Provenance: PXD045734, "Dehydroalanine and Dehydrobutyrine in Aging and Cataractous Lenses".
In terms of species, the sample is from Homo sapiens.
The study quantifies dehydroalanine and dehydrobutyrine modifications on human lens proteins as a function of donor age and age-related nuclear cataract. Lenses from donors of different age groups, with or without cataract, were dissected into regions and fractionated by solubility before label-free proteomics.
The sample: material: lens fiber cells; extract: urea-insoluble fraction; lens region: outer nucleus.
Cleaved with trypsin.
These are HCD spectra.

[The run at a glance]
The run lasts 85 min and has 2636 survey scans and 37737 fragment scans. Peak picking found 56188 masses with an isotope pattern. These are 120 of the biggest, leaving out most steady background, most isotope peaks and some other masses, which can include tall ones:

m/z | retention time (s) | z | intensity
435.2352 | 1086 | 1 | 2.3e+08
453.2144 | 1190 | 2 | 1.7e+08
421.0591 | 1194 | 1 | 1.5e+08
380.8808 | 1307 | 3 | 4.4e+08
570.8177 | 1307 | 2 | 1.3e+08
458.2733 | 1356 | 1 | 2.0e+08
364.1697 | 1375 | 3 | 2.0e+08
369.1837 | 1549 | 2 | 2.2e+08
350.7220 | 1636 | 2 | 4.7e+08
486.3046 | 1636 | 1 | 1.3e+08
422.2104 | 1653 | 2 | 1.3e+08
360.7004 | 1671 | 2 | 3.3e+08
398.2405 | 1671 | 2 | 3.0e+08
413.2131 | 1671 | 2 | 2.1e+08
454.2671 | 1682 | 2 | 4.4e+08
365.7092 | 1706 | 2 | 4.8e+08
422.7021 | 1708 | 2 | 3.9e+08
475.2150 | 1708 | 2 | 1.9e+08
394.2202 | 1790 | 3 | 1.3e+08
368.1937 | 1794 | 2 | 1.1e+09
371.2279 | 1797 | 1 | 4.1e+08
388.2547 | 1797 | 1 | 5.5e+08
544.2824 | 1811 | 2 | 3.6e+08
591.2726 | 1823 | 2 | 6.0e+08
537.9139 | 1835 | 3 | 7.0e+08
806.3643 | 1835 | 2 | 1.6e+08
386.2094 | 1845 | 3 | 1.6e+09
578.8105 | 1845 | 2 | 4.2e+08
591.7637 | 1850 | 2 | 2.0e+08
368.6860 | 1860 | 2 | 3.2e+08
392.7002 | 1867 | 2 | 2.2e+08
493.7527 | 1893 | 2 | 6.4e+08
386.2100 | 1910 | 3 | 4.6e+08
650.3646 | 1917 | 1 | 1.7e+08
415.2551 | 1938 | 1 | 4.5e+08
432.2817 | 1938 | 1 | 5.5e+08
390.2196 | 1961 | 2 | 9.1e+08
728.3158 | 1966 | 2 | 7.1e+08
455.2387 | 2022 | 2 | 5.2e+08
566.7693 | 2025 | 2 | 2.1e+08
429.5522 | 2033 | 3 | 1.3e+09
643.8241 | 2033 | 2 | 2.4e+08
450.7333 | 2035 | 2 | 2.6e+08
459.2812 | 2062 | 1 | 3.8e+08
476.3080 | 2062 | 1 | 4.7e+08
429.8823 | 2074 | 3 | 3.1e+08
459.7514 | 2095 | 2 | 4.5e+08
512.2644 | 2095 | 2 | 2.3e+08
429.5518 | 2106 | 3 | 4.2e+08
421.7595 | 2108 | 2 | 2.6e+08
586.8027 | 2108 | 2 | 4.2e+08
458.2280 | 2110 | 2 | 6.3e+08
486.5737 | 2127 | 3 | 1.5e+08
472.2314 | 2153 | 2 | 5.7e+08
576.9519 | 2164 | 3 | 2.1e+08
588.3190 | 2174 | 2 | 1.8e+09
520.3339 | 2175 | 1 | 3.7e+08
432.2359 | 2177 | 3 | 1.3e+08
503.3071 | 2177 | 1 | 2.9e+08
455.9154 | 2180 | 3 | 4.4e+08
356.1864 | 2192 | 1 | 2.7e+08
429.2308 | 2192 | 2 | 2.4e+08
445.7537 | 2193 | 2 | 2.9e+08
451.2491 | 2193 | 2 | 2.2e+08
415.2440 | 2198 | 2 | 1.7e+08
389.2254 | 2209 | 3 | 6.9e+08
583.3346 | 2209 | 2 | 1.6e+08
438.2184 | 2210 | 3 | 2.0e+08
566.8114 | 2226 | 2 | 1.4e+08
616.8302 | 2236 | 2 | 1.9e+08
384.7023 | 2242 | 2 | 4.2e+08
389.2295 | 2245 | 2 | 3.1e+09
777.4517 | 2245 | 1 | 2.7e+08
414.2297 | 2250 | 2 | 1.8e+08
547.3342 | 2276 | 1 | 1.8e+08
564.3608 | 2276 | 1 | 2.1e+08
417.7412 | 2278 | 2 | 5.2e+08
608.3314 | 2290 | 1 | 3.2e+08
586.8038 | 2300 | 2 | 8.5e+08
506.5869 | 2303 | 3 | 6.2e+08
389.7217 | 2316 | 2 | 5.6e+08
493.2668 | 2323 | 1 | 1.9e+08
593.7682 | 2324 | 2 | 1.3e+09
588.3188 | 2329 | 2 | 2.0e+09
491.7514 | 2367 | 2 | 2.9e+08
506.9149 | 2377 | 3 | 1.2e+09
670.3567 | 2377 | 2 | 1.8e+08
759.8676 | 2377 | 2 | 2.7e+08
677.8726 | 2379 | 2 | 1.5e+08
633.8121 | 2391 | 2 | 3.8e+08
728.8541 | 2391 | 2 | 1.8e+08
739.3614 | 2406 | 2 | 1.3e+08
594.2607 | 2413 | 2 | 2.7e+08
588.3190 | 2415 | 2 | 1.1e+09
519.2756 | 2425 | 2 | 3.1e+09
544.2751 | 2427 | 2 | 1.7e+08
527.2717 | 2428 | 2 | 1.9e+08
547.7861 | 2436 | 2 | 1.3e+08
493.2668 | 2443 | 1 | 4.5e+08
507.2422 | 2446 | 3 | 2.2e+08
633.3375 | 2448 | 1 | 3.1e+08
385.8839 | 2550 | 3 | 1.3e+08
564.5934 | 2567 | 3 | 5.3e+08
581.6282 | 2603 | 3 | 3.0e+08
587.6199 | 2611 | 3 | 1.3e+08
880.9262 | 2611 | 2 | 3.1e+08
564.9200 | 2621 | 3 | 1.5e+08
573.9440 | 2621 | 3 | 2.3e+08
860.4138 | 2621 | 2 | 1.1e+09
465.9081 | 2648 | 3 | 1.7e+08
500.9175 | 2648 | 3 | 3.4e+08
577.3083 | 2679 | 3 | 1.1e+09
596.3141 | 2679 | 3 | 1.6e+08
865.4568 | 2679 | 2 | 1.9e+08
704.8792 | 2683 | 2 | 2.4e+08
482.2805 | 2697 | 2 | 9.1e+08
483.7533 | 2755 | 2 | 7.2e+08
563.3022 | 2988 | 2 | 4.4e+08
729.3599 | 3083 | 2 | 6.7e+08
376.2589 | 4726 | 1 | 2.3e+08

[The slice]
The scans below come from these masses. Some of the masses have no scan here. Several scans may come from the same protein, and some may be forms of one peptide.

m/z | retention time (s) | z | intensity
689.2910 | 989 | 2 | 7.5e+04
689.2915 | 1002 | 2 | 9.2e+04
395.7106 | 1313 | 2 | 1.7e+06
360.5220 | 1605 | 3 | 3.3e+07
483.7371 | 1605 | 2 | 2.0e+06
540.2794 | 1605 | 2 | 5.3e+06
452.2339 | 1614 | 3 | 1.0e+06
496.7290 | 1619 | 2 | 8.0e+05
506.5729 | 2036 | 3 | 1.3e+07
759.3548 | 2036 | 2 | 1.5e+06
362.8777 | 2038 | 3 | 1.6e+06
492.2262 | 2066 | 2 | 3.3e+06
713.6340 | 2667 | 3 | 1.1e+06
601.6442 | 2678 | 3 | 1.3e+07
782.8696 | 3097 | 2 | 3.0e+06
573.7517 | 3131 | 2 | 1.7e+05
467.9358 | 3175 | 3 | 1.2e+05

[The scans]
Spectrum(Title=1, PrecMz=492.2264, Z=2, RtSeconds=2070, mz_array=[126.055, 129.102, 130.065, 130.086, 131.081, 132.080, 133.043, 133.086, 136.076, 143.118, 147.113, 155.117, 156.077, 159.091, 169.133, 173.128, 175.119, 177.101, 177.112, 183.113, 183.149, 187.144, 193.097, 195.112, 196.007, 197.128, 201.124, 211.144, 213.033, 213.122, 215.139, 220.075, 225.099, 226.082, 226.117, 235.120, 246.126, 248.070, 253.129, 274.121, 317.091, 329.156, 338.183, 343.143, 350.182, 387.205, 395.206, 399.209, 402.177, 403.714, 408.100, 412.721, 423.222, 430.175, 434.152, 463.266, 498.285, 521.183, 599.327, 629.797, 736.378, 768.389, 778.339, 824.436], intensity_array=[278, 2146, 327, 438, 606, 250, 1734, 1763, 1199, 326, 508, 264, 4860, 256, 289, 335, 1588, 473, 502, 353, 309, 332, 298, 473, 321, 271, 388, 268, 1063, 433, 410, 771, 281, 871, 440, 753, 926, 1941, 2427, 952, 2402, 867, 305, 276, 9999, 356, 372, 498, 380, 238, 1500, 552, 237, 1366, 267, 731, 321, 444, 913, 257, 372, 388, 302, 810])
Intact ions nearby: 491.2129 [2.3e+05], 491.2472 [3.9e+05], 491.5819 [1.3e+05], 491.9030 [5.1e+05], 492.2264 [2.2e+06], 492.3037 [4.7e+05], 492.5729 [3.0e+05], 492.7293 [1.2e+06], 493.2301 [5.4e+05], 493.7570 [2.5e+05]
Possible identities:
#1 SC[+57.0215]C[+57.0215]LIPPH	very strong
Source protein: Gamma-crystallin B (CRYGB, P07316)
Fragment assignments: [(133.043, "immonium C(cam)"), (156.077, "y_1"), (183.149, "int(IP-CO)"), (195.112, "int(PP)"), (211.144, "int(IP)"), (220.075, "a_2"), (235.120, "y_2-H2O"), (246.126, "int(C[+57.0215]L-CO)"), (248.070, "b_2"), (253.129, "y_2"), (274.121, "int(C[+57.0215]L)"), (350.182, "y_3"), (387.205, "int(C[+57.0215]LI)"), (408.100, "b_3"), (434.152, "int(C[+57.0215]C[+57.0215]L)"), (463.266, "y_4"), (521.183, "b_4"), (736.378, "y_6")]

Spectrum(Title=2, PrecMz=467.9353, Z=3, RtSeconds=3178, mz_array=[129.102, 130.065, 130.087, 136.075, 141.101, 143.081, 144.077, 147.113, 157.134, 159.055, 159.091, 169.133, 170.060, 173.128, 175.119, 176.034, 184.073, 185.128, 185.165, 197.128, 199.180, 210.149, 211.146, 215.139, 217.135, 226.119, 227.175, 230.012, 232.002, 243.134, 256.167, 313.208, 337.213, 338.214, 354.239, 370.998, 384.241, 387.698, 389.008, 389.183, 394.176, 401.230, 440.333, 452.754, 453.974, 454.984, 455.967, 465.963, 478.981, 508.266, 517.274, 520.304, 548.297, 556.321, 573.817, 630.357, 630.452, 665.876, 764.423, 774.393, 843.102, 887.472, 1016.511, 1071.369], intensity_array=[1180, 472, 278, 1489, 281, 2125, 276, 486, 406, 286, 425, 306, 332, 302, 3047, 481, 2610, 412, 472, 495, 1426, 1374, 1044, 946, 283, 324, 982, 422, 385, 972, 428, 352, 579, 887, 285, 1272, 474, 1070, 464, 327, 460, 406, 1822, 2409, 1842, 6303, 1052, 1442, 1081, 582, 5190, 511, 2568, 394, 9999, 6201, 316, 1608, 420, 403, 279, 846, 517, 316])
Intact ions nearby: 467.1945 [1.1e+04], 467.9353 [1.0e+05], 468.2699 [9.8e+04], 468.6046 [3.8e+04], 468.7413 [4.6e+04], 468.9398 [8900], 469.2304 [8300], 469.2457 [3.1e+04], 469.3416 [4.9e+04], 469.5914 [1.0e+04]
Possible identities:
#1 AAILEKM[+15.9949]P[+15.9949]LVER	moderate
Source protein: AP-1 complex subunit gamma-like 2 (AP1G2, O75843), if the peptide is right
Fragment assignments: [(143.081, "b_2"), (157.134, "int(AI-CO)"), (175.119, "y_1"), (185.128, "int(AI)"), (199.180, "int(IL-CO)"), (215.139, "int(LE-CO)"), (227.175, "int(IL)"), (243.134, "int(LE)"), (256.167, "b_3"), (452.754, "y_7 2+"), (508.266, "y_8-H2O 2+"), (517.274, "y_8 2+"), (573.817, "y_9 2+"), (630.357, "y_10 2+"), (665.876, "y_11 2+"), (887.472, "y_7-NH3"), (1016.511, "y_8-NH3")]

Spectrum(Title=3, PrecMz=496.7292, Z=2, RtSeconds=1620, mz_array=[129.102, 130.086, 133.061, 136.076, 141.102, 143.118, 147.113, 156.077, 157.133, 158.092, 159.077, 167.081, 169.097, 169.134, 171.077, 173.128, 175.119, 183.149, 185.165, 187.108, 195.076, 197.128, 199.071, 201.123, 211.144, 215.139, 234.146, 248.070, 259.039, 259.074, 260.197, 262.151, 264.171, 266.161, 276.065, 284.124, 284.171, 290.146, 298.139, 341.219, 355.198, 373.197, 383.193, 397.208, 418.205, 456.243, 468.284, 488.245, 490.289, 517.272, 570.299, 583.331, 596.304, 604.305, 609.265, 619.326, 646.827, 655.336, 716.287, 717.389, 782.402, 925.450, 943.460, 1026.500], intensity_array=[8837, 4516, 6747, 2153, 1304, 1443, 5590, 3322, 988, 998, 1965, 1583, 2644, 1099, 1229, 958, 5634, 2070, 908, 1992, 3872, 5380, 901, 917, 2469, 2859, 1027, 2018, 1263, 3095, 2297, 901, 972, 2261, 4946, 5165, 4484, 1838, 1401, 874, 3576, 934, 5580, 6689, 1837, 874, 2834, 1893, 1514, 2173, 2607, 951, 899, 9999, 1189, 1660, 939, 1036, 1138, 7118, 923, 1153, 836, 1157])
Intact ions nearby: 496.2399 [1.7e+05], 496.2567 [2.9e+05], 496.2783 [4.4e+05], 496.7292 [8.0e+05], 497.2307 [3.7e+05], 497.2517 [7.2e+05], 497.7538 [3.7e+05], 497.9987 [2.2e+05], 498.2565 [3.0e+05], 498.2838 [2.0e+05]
Possible identities:
#1 DC[+57.0215]ISVQDR	very strong
Source protein: Gamma-crystallin B (CRYGB, P07316)
Fragment assignments: [(158.092, "y_1-NH3"), (175.119, "y_1"), (248.070, "a_2"), (276.065, "b_2"), (290.146, "y_2"), (418.205, "y_3"), (517.272, "y_4"), (604.305, "y_5"), (717.389, "y_6")]

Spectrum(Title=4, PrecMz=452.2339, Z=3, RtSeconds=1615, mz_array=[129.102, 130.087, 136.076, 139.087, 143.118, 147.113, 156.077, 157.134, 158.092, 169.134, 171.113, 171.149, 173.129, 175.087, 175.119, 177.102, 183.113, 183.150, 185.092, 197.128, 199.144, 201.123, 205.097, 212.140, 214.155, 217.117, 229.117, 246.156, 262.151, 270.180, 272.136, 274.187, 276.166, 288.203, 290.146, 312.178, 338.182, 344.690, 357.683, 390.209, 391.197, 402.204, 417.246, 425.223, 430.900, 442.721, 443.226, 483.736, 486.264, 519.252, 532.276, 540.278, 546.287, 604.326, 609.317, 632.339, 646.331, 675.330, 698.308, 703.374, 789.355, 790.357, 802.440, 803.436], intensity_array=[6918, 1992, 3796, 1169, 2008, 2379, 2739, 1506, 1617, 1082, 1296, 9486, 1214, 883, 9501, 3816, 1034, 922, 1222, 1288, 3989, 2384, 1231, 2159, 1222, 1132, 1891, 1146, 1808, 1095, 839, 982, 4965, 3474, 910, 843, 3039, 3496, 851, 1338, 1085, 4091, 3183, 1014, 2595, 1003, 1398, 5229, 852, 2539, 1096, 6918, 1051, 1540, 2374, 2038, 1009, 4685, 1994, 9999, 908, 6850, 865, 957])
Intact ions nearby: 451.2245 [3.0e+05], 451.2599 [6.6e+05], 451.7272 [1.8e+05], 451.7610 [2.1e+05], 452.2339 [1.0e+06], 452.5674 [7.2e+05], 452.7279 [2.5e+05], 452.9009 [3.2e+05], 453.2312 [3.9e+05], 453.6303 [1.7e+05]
Possible identities:
#1 M[+15.9949]KIYDRDELR	very strong
Source protein: Gamma-crystallin B (CRYGB, P07316)
Fragment assignments: [(136.076, "immonium Y"), (158.092, "y_1-NH3"), (175.119, "y_1"), (212.140, "b_2-CH4SO"), (288.203, "y_2"), (344.690, "y_5 2+"), (402.204, "y_6 2+"), (417.246, "y_3"), (430.900, "precursor-CH4SO 3+"), (483.736, "y_7 2+"), (532.276, "y_4"), (540.278, "y_8 2+"), (604.326, "y_9 2+")]

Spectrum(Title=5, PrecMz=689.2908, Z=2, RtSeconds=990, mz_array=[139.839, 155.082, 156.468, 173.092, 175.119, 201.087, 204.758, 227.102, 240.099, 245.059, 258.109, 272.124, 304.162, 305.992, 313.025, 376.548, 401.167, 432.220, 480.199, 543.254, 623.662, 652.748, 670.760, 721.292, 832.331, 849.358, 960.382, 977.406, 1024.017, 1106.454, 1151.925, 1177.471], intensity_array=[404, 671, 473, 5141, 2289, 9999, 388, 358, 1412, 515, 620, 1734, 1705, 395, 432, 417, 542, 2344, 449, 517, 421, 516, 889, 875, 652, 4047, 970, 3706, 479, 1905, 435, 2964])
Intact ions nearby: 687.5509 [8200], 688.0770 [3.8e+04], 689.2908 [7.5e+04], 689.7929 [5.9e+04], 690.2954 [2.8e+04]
Possible identities: no confident match

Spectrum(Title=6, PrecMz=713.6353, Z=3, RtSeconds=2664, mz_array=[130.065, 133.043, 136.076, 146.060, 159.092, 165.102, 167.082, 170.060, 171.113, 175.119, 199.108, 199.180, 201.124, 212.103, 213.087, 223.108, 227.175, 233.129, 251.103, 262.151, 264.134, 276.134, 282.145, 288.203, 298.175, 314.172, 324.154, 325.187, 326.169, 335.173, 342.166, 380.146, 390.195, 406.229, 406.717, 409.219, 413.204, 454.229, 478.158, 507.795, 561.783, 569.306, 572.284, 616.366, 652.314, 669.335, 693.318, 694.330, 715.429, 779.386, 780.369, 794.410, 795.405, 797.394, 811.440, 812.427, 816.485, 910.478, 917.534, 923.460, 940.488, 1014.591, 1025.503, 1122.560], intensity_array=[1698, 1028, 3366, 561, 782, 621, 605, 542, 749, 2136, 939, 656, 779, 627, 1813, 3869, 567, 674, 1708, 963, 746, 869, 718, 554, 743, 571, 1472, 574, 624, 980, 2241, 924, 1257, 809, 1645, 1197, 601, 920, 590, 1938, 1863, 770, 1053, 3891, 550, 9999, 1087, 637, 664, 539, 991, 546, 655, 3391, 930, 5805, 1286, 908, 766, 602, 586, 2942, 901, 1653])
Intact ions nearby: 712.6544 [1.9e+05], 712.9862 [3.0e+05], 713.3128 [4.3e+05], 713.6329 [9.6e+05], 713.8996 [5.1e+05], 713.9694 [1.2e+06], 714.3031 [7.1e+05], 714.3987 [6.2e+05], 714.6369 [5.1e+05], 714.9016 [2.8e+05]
Possible identities:
#1 SYEC[+57.0215]TTDC[+57.0215]PN[+0.9840]LQPYFSR	very strong
Source protein: Gamma-crystallin B (CRYGB, P07316)
Fragment assignments: [(133.043, "immonium C(cam)"), (136.076, "immonium Y"), (175.119, "y_1"), (213.087, "int(PN[+0.9840])"), (223.108, "a_2"), (251.103, "b_2"), (262.151, "y_2"), (326.169, "y_5-H2O 2+"), (335.173, "y_5 2+"), (380.146, "b_3"), (390.195, "y_6-H2O 2+"), (409.219, "y_3"), (454.229, "int(PN[+0.9840]LQ)"), (478.158, "int(C[+57.0215]TTD)"), (561.783, "y_9 2+"), (572.284, "y_4"), (652.314, "y_5-NH3"), (669.335, "y_5"), (779.386, "y_6-H2O"), (780.369, "y_6-NH3"), (797.394, "y_6"), (910.478, "y_7"), (1025.503, "y_8"), (1122.560, "y_9")]

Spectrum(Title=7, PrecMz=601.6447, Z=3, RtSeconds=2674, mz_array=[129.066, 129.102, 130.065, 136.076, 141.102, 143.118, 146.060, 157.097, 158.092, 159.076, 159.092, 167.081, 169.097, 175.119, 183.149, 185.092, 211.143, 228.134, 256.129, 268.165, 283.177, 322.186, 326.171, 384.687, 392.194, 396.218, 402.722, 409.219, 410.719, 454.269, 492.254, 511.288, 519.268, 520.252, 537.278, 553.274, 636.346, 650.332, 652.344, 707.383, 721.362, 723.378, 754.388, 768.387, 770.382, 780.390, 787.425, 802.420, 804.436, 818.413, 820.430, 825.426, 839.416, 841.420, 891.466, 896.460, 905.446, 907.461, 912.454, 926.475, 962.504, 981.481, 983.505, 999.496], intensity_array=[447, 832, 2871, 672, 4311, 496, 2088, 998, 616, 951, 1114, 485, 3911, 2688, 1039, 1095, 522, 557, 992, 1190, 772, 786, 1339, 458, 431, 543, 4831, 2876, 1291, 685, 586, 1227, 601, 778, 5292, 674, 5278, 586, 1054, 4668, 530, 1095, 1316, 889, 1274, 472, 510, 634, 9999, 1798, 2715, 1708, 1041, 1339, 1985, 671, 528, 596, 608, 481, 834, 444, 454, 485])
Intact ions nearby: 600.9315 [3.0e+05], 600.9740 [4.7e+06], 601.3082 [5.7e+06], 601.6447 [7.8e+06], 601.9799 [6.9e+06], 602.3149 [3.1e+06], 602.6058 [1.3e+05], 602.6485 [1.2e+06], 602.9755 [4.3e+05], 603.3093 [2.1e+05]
Possible identities: no confident match

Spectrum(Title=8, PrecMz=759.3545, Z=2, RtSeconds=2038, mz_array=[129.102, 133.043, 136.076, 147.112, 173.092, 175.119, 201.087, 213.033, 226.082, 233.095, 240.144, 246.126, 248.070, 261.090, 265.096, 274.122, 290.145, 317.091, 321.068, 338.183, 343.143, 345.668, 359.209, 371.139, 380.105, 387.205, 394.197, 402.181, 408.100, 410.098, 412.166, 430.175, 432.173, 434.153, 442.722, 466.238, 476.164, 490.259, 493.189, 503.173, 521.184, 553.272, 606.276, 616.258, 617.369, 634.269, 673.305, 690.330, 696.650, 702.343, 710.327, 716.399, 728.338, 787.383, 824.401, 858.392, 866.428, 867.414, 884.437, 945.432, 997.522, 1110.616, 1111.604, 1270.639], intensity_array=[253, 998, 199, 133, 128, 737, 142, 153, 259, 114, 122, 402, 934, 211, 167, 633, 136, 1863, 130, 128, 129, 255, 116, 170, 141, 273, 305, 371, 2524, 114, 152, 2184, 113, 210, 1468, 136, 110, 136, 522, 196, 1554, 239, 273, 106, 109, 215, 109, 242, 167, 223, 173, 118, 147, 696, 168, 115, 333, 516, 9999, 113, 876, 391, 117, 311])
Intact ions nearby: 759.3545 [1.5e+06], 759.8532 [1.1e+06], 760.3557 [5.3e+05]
Against scan 1, the neutral mass is about 534.26 Da heavier. Recurring here: that scan's b_2, b_3 and b_4. Moved by the same mass: that scan's y_1 to 690.330 (y_6 here), y_2 to 787.383 (y_7 here), y_3 to 884.437 (y_8 here), y_4 to 997.522 (y_9 here), y_6 to 1270.639 (y_11 here).
Possible identities:
#1 SC[+57.0215]C[+57.0215]LIPPHSGAYR	very strong
Source protein: Gamma-crystallin B (CRYGB, P07316)
Fragment assignments: [(133.043, "immonium C(cam)"), (136.076, "immonium Y"), (175.119, "y_1"), (246.126, "int(C[+57.0215]L-CO)"), (248.070, "b_2"), (274.122, "int(C[+57.0215]L)"), (321.068, "int(C[+57.0215]C[+57.0215])"), (338.183, "y_2"), (345.668, "y_6 2+"), (380.105, "a_3"), (387.205, "int(C[+57.0215]LI)"), (394.197, "y_7 2+"), (408.100, "b_3"), (434.153, "int(C[+57.0215]C[+57.0215]L)"), (442.722, "y_8 2+"), (466.238, "y_4"), (490.259, "y_9-H2O 2+"), (493.189, "a_4"), (503.173, "b_4-H2O"), (521.184, "b_4"), (553.272, "y_5"), (606.276, "a_5"), (616.258, "b_5-H2O"), (634.269, "b_5"), (673.305, "y_6-NH3"), (690.330, "y_6"), (787.383, "y_7"), (866.428, "y_8-H2O"), (867.414, "y_8-NH3"), (884.437, "y_8"), (997.522, "y_9"), (1270.639, "y_11")]

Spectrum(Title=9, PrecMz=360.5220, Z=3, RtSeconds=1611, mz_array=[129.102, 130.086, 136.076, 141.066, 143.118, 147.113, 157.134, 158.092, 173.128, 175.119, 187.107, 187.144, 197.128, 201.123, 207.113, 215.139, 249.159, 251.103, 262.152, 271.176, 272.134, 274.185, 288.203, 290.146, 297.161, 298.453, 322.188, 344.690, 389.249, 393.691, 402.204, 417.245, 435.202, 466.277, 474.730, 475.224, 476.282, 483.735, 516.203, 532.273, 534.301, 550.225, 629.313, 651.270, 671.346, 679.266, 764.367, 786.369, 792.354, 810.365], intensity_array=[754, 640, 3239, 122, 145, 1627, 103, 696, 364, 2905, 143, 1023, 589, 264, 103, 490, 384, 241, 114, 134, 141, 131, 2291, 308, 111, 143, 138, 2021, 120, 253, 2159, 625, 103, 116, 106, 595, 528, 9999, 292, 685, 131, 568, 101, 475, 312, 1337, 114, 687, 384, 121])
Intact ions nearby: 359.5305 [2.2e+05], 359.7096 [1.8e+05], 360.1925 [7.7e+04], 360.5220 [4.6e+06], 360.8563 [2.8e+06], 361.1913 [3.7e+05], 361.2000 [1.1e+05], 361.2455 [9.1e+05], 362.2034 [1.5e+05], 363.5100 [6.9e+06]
Compared with scan 4, the neutral mass is about 275.14 Da lighter. Shared peaks include that scan's y_1, y_2, y_3, y_4, y_5 2+, y_6 2+ and y_7 2+.
Possible identities:
#1 IYDRDELR	very strong
Source protein: Gamma-crystallin B (CRYGB, P07316)
Fragment assignments: [(136.076, "immonium Y"), (158.092, "y_1-NH3"), (175.119, "y_1"), (249.159, "a_2"), (271.176, "y_2-NH3"), (272.134, "int(DR)"), (288.203, "y_2"), (344.690, "y_5 2+"), (393.691, "y_6-NH3 2+"), (402.204, "y_6 2+"), (417.245, "y_3"), (435.202, "int(YDR)"), (474.730, "y_7-H2O 2+"), (475.224, "y_7-NH3 2+"), (483.735, "y_7 2+"), (516.203, "int(DRDE)"), (532.273, "y_4"), (550.225, "int(YDRD)"), (671.346, "y_5-NH3"), (786.369, "y_6-NH3"), (792.354, "b_6")]

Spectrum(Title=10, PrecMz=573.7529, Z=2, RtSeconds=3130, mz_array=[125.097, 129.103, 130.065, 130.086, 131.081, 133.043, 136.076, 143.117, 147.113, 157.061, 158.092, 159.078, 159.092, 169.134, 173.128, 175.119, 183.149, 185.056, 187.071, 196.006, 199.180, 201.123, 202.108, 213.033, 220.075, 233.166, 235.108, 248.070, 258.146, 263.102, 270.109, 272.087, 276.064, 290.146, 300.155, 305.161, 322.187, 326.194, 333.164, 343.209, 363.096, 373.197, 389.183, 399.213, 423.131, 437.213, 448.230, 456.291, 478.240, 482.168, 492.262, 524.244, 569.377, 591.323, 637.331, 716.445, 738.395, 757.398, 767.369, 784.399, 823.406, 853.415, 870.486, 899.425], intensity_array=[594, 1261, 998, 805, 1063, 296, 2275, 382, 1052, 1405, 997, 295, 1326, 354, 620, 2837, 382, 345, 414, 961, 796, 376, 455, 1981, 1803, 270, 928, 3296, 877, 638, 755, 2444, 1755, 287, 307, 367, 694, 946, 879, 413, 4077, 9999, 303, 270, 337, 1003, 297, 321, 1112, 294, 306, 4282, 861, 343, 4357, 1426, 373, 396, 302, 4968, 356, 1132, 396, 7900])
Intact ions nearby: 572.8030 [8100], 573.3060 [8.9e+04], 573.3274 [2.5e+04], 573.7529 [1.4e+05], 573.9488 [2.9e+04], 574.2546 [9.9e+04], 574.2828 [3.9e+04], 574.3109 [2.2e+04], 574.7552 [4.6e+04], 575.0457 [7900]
Possible identities:
#1 SC[+57.0215]DFLSS[+27.9949]FR	strong
Source protein: Serpin B6 (SERPINB6, P35237)
Fragment assignments: [(133.043, "immonium C(cam)"), (158.092, "y_1-NH3"), (173.128, "int(LS-CO)"), (175.119, "y_1"), (201.123, "int(LS)"), (220.075, "a_2"), (235.108, "int(DF-CO)"), (248.070, "b_2"), (263.102, "int(DF)"), (276.064, "int(C[+57.0215]D)"), (305.161, "y_2-NH3"), (322.187, "y_2"), (363.096, "b_3"), (423.131, "int(C[+57.0215]DF)"), (437.213, "y_3"), (524.244, "y_4"), (637.331, "y_5"), (767.369, "y_6-NH3"), (784.399, "y_6"), (899.425, "y_7")]

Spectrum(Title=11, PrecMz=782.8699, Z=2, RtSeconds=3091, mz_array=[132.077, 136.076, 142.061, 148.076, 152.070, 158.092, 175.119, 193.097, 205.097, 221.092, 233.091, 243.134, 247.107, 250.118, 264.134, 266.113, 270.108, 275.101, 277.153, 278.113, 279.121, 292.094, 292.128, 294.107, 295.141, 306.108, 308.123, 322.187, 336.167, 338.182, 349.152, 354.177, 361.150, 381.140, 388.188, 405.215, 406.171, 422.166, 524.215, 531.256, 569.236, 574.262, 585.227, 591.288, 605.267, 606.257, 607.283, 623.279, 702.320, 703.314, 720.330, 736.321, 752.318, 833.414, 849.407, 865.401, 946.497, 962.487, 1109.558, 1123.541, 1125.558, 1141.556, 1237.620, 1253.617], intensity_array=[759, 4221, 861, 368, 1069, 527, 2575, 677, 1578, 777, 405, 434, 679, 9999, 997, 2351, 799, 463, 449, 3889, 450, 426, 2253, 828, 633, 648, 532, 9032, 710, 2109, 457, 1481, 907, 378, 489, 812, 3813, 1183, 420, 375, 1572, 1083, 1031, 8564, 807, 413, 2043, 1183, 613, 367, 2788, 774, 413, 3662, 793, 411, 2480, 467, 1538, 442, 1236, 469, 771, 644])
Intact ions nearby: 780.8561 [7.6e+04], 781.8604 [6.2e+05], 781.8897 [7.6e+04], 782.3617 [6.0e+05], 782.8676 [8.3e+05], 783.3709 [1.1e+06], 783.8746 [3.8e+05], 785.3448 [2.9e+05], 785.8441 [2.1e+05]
Possible identities:
#1 [+57.0215]-GYAGYFDLWPYR	weak
Source protein: RNA-binding motif protein, X-linked-like-3 (RBMXL3, Q8N7X1), if the peptide is right
Fragment assignments: [(136.076, "immonium Y"), (158.092, "y_1-NH3"), (175.119, "y_1"), (250.118, "a_2"), (278.113, "b_2"), (292.128, "int(YAG)"), (338.182, "y_2"), (349.152, "b_3"), (406.171, "b_4"), (569.236, "b_5"), (1141.556, "y_8-H2O")]

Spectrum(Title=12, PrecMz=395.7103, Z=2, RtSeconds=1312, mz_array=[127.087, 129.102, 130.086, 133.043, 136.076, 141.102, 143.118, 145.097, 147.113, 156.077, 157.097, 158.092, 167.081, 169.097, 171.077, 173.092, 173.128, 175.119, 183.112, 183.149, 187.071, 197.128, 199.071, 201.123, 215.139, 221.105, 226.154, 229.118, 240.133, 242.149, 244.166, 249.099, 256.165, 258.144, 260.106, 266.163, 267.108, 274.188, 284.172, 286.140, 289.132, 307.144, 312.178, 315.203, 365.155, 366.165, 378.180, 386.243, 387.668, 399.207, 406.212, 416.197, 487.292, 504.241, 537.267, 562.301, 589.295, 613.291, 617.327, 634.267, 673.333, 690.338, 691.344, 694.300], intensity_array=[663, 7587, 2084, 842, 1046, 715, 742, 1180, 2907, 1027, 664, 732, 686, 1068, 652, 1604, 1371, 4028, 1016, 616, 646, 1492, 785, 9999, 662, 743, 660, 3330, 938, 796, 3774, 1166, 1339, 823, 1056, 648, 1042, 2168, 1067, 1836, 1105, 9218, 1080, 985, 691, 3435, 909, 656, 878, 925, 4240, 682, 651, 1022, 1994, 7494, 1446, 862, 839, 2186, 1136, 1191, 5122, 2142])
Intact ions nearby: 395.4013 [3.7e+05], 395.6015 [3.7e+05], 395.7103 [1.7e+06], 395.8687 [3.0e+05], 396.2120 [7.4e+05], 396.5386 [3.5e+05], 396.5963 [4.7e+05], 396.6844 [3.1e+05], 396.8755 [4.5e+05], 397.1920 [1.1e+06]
Possible identities:
#1 VEGVVC[+57.0215]K	very strong
Source protein: Retinol-binding protein 1 (RBP1, P09455)
Fragment assignments: [(129.102, "y_1-H2O"), (130.086, "y_1-NH3"), (133.043, "immonium C(cam)"), (147.113, "y_1"), (157.097, "int(GV)"), (187.071, "int(EG)"), (201.123, "a_2"), (229.118, "b_2"), (256.165, "int(GVV)"), (258.144, "a_3"), (260.106, "int(VC[+57.0215])"), (286.140, "b_3"), (289.132, "y_2-H2O"), (307.144, "y_2"), (406.212, "y_3"), (416.197, "int(GVVC[+57.0215])"), (562.301, "y_5"), (673.333, "y_6-H2O"), (691.344, "y_6")]

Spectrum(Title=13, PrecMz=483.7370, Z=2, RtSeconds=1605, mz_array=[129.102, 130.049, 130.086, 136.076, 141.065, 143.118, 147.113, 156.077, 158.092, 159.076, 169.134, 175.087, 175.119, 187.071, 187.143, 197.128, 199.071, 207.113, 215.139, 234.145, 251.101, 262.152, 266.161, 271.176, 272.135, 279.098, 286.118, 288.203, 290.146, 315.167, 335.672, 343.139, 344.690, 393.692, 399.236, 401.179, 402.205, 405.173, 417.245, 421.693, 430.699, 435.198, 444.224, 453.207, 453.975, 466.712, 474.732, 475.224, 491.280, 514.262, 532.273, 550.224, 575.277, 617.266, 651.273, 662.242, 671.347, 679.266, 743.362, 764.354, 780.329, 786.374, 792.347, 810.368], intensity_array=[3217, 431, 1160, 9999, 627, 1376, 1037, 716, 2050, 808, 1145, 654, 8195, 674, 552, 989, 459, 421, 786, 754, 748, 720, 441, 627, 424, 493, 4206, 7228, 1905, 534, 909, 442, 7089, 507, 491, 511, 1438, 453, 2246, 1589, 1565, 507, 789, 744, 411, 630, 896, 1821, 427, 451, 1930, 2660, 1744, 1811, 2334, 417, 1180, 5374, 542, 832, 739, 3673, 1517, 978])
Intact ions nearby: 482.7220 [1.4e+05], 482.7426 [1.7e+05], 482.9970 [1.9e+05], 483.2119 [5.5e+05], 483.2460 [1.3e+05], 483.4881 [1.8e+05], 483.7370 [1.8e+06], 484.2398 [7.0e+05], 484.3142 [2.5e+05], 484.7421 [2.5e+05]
Compared with scan 9, this peptide measures about 113.08 Da lighter. The two peak together, so the shorter may have broken off the longer in the ion source. Shared peaks include scan 9's y_1, y_2, y_3, y_4, y_5 2+ and y_6 2+. Moved by the same mass: that scan's b_6 to 679.266 (b_5 here).
Possible identities:
#1 YDRDELR	very strong
Source protein: Gamma-crystallin B (CRYGB, P07316)
Fragment assignments: [(136.076, "immonium Y"), (158.092, "y_1-NH3"), (175.119, "y_1"), (251.101, "a_2"), (271.176, "y_2-NH3"), (272.135, "int(DR)"), (279.098, "b_2"), (288.203, "y_2"), (344.690, "y_5 2+"), (393.692, "y_6-NH3 2+"), (399.236, "y_3-H2O"), (401.179, "int(RDE)"), (402.205, "y_6 2+"), (417.245, "y_3"), (435.198, "b_3"), (474.732, "precursor-H2O 2+"), (475.224, "precursor-NH3 2+"), (514.262, "y_4-H2O"), (532.273, "y_4"), (550.224, "b_4"), (651.273, "a_5"), (662.242, "b_5-NH3"), (671.347, "y_5-NH3"), (679.266, "b_5"), (764.354, "a_6"), (786.374, "y_6-NH3"), (792.347, "b_6")]

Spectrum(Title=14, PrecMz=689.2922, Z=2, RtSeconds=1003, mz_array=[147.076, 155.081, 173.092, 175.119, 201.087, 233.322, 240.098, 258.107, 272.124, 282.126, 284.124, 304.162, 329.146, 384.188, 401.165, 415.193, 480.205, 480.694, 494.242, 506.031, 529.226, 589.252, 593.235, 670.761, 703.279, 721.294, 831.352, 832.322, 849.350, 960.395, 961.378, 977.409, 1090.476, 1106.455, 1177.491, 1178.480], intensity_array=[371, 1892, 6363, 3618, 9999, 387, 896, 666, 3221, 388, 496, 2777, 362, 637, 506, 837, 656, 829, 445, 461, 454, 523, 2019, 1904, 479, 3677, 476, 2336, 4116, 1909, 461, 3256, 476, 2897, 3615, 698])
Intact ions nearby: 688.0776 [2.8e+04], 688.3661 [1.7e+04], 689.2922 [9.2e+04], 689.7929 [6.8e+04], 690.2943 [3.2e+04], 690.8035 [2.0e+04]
Possible identities: unknown

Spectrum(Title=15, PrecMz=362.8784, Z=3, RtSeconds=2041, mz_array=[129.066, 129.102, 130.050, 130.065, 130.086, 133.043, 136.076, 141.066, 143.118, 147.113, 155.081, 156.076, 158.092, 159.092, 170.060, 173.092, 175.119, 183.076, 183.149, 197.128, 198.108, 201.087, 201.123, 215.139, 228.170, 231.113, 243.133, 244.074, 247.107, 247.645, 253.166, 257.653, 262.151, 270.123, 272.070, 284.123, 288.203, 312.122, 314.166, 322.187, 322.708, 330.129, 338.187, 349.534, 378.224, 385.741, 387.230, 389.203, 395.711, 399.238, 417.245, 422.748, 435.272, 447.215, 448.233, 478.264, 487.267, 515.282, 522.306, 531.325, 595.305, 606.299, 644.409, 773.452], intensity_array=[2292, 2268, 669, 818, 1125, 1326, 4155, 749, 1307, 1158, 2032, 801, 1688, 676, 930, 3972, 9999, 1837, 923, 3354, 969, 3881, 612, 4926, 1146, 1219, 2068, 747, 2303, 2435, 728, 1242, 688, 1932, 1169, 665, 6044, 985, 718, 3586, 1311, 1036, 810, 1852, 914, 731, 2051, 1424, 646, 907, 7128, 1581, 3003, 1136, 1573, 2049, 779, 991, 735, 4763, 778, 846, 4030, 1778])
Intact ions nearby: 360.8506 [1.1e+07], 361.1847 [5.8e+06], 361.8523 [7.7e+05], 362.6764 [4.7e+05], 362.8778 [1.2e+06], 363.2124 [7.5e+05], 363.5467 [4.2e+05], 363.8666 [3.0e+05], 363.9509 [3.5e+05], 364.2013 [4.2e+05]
Possible identities:
#1 LEAEVELKR	very strong
Source protein: Calmodulin-regulated spectrin-associated protein 1 (CAMSAP1, Q5T5Y3)
Fragment assignments: [(158.092, "y_1-NH3"), (175.119, "y_1"), (215.139, "a_2"), (243.133, "b_2"), (322.708, "y_5 2+"), (330.129, "int(EAE)"), (378.224, "y_6-H2O 2+"), (387.230, "y_6 2+"), (422.748, "y_7 2+"), (478.264, "y_8-H2O 2+"), (487.267, "y_8 2+"), (644.409, "y_5"), (773.452, "y_6")]

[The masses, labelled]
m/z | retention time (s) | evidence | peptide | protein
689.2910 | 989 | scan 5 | unknown | -
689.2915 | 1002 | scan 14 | unknown | -
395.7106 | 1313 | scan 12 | VEGVVC[+57.0215]K | RBP1
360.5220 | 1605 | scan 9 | IYDRDELR | CRYGB
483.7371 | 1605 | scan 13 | YDRDELR | CRYGB
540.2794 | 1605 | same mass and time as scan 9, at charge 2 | IYDRDELR | CRYGB
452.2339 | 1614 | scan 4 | M[+15.9949]KIYDRDELR | CRYGB
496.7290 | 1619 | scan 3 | DC[+57.0215]ISVQDR | CRYGB
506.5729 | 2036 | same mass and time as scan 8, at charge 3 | SC[+57.0215]C[+57.0215]LIPPHSGAYR | CRYGB
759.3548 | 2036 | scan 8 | SC[+57.0215]C[+57.0215]LIPPHSGAYR | CRYGB
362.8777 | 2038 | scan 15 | LEAEVELKR | CAMSAP1
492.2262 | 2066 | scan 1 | SC[+57.0215]C[+57.0215]LIPPH | CRYGB
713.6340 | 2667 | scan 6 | SYEC[+57.0215]TTDC[+57.0215]PN[+0.9840]LQPYFSR | CRYGB
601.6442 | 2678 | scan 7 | unknown | -
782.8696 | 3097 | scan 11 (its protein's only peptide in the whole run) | [+57.0215]-GYAGYFDLWPYR (uncertain) | RBMXL3, if the peptide is right (rests on one peptide)
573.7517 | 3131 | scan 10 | SC[+57.0215]DFLSS[+27.9949]FR | SERPINB6
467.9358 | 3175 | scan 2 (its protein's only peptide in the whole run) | AAILEKM[+15.9949]P[+15.9949]LVER (uncertain) | AP1G2, if the peptide is right (rests on one peptide)

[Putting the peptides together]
- Scans 1, 3, 4, 6, 8, 9 and 13: 7 peptides of Gamma-crystallin B (CRYGB, P07316). These scans cover residues 16-32, 78-100 and 109-116 of its 175 residues.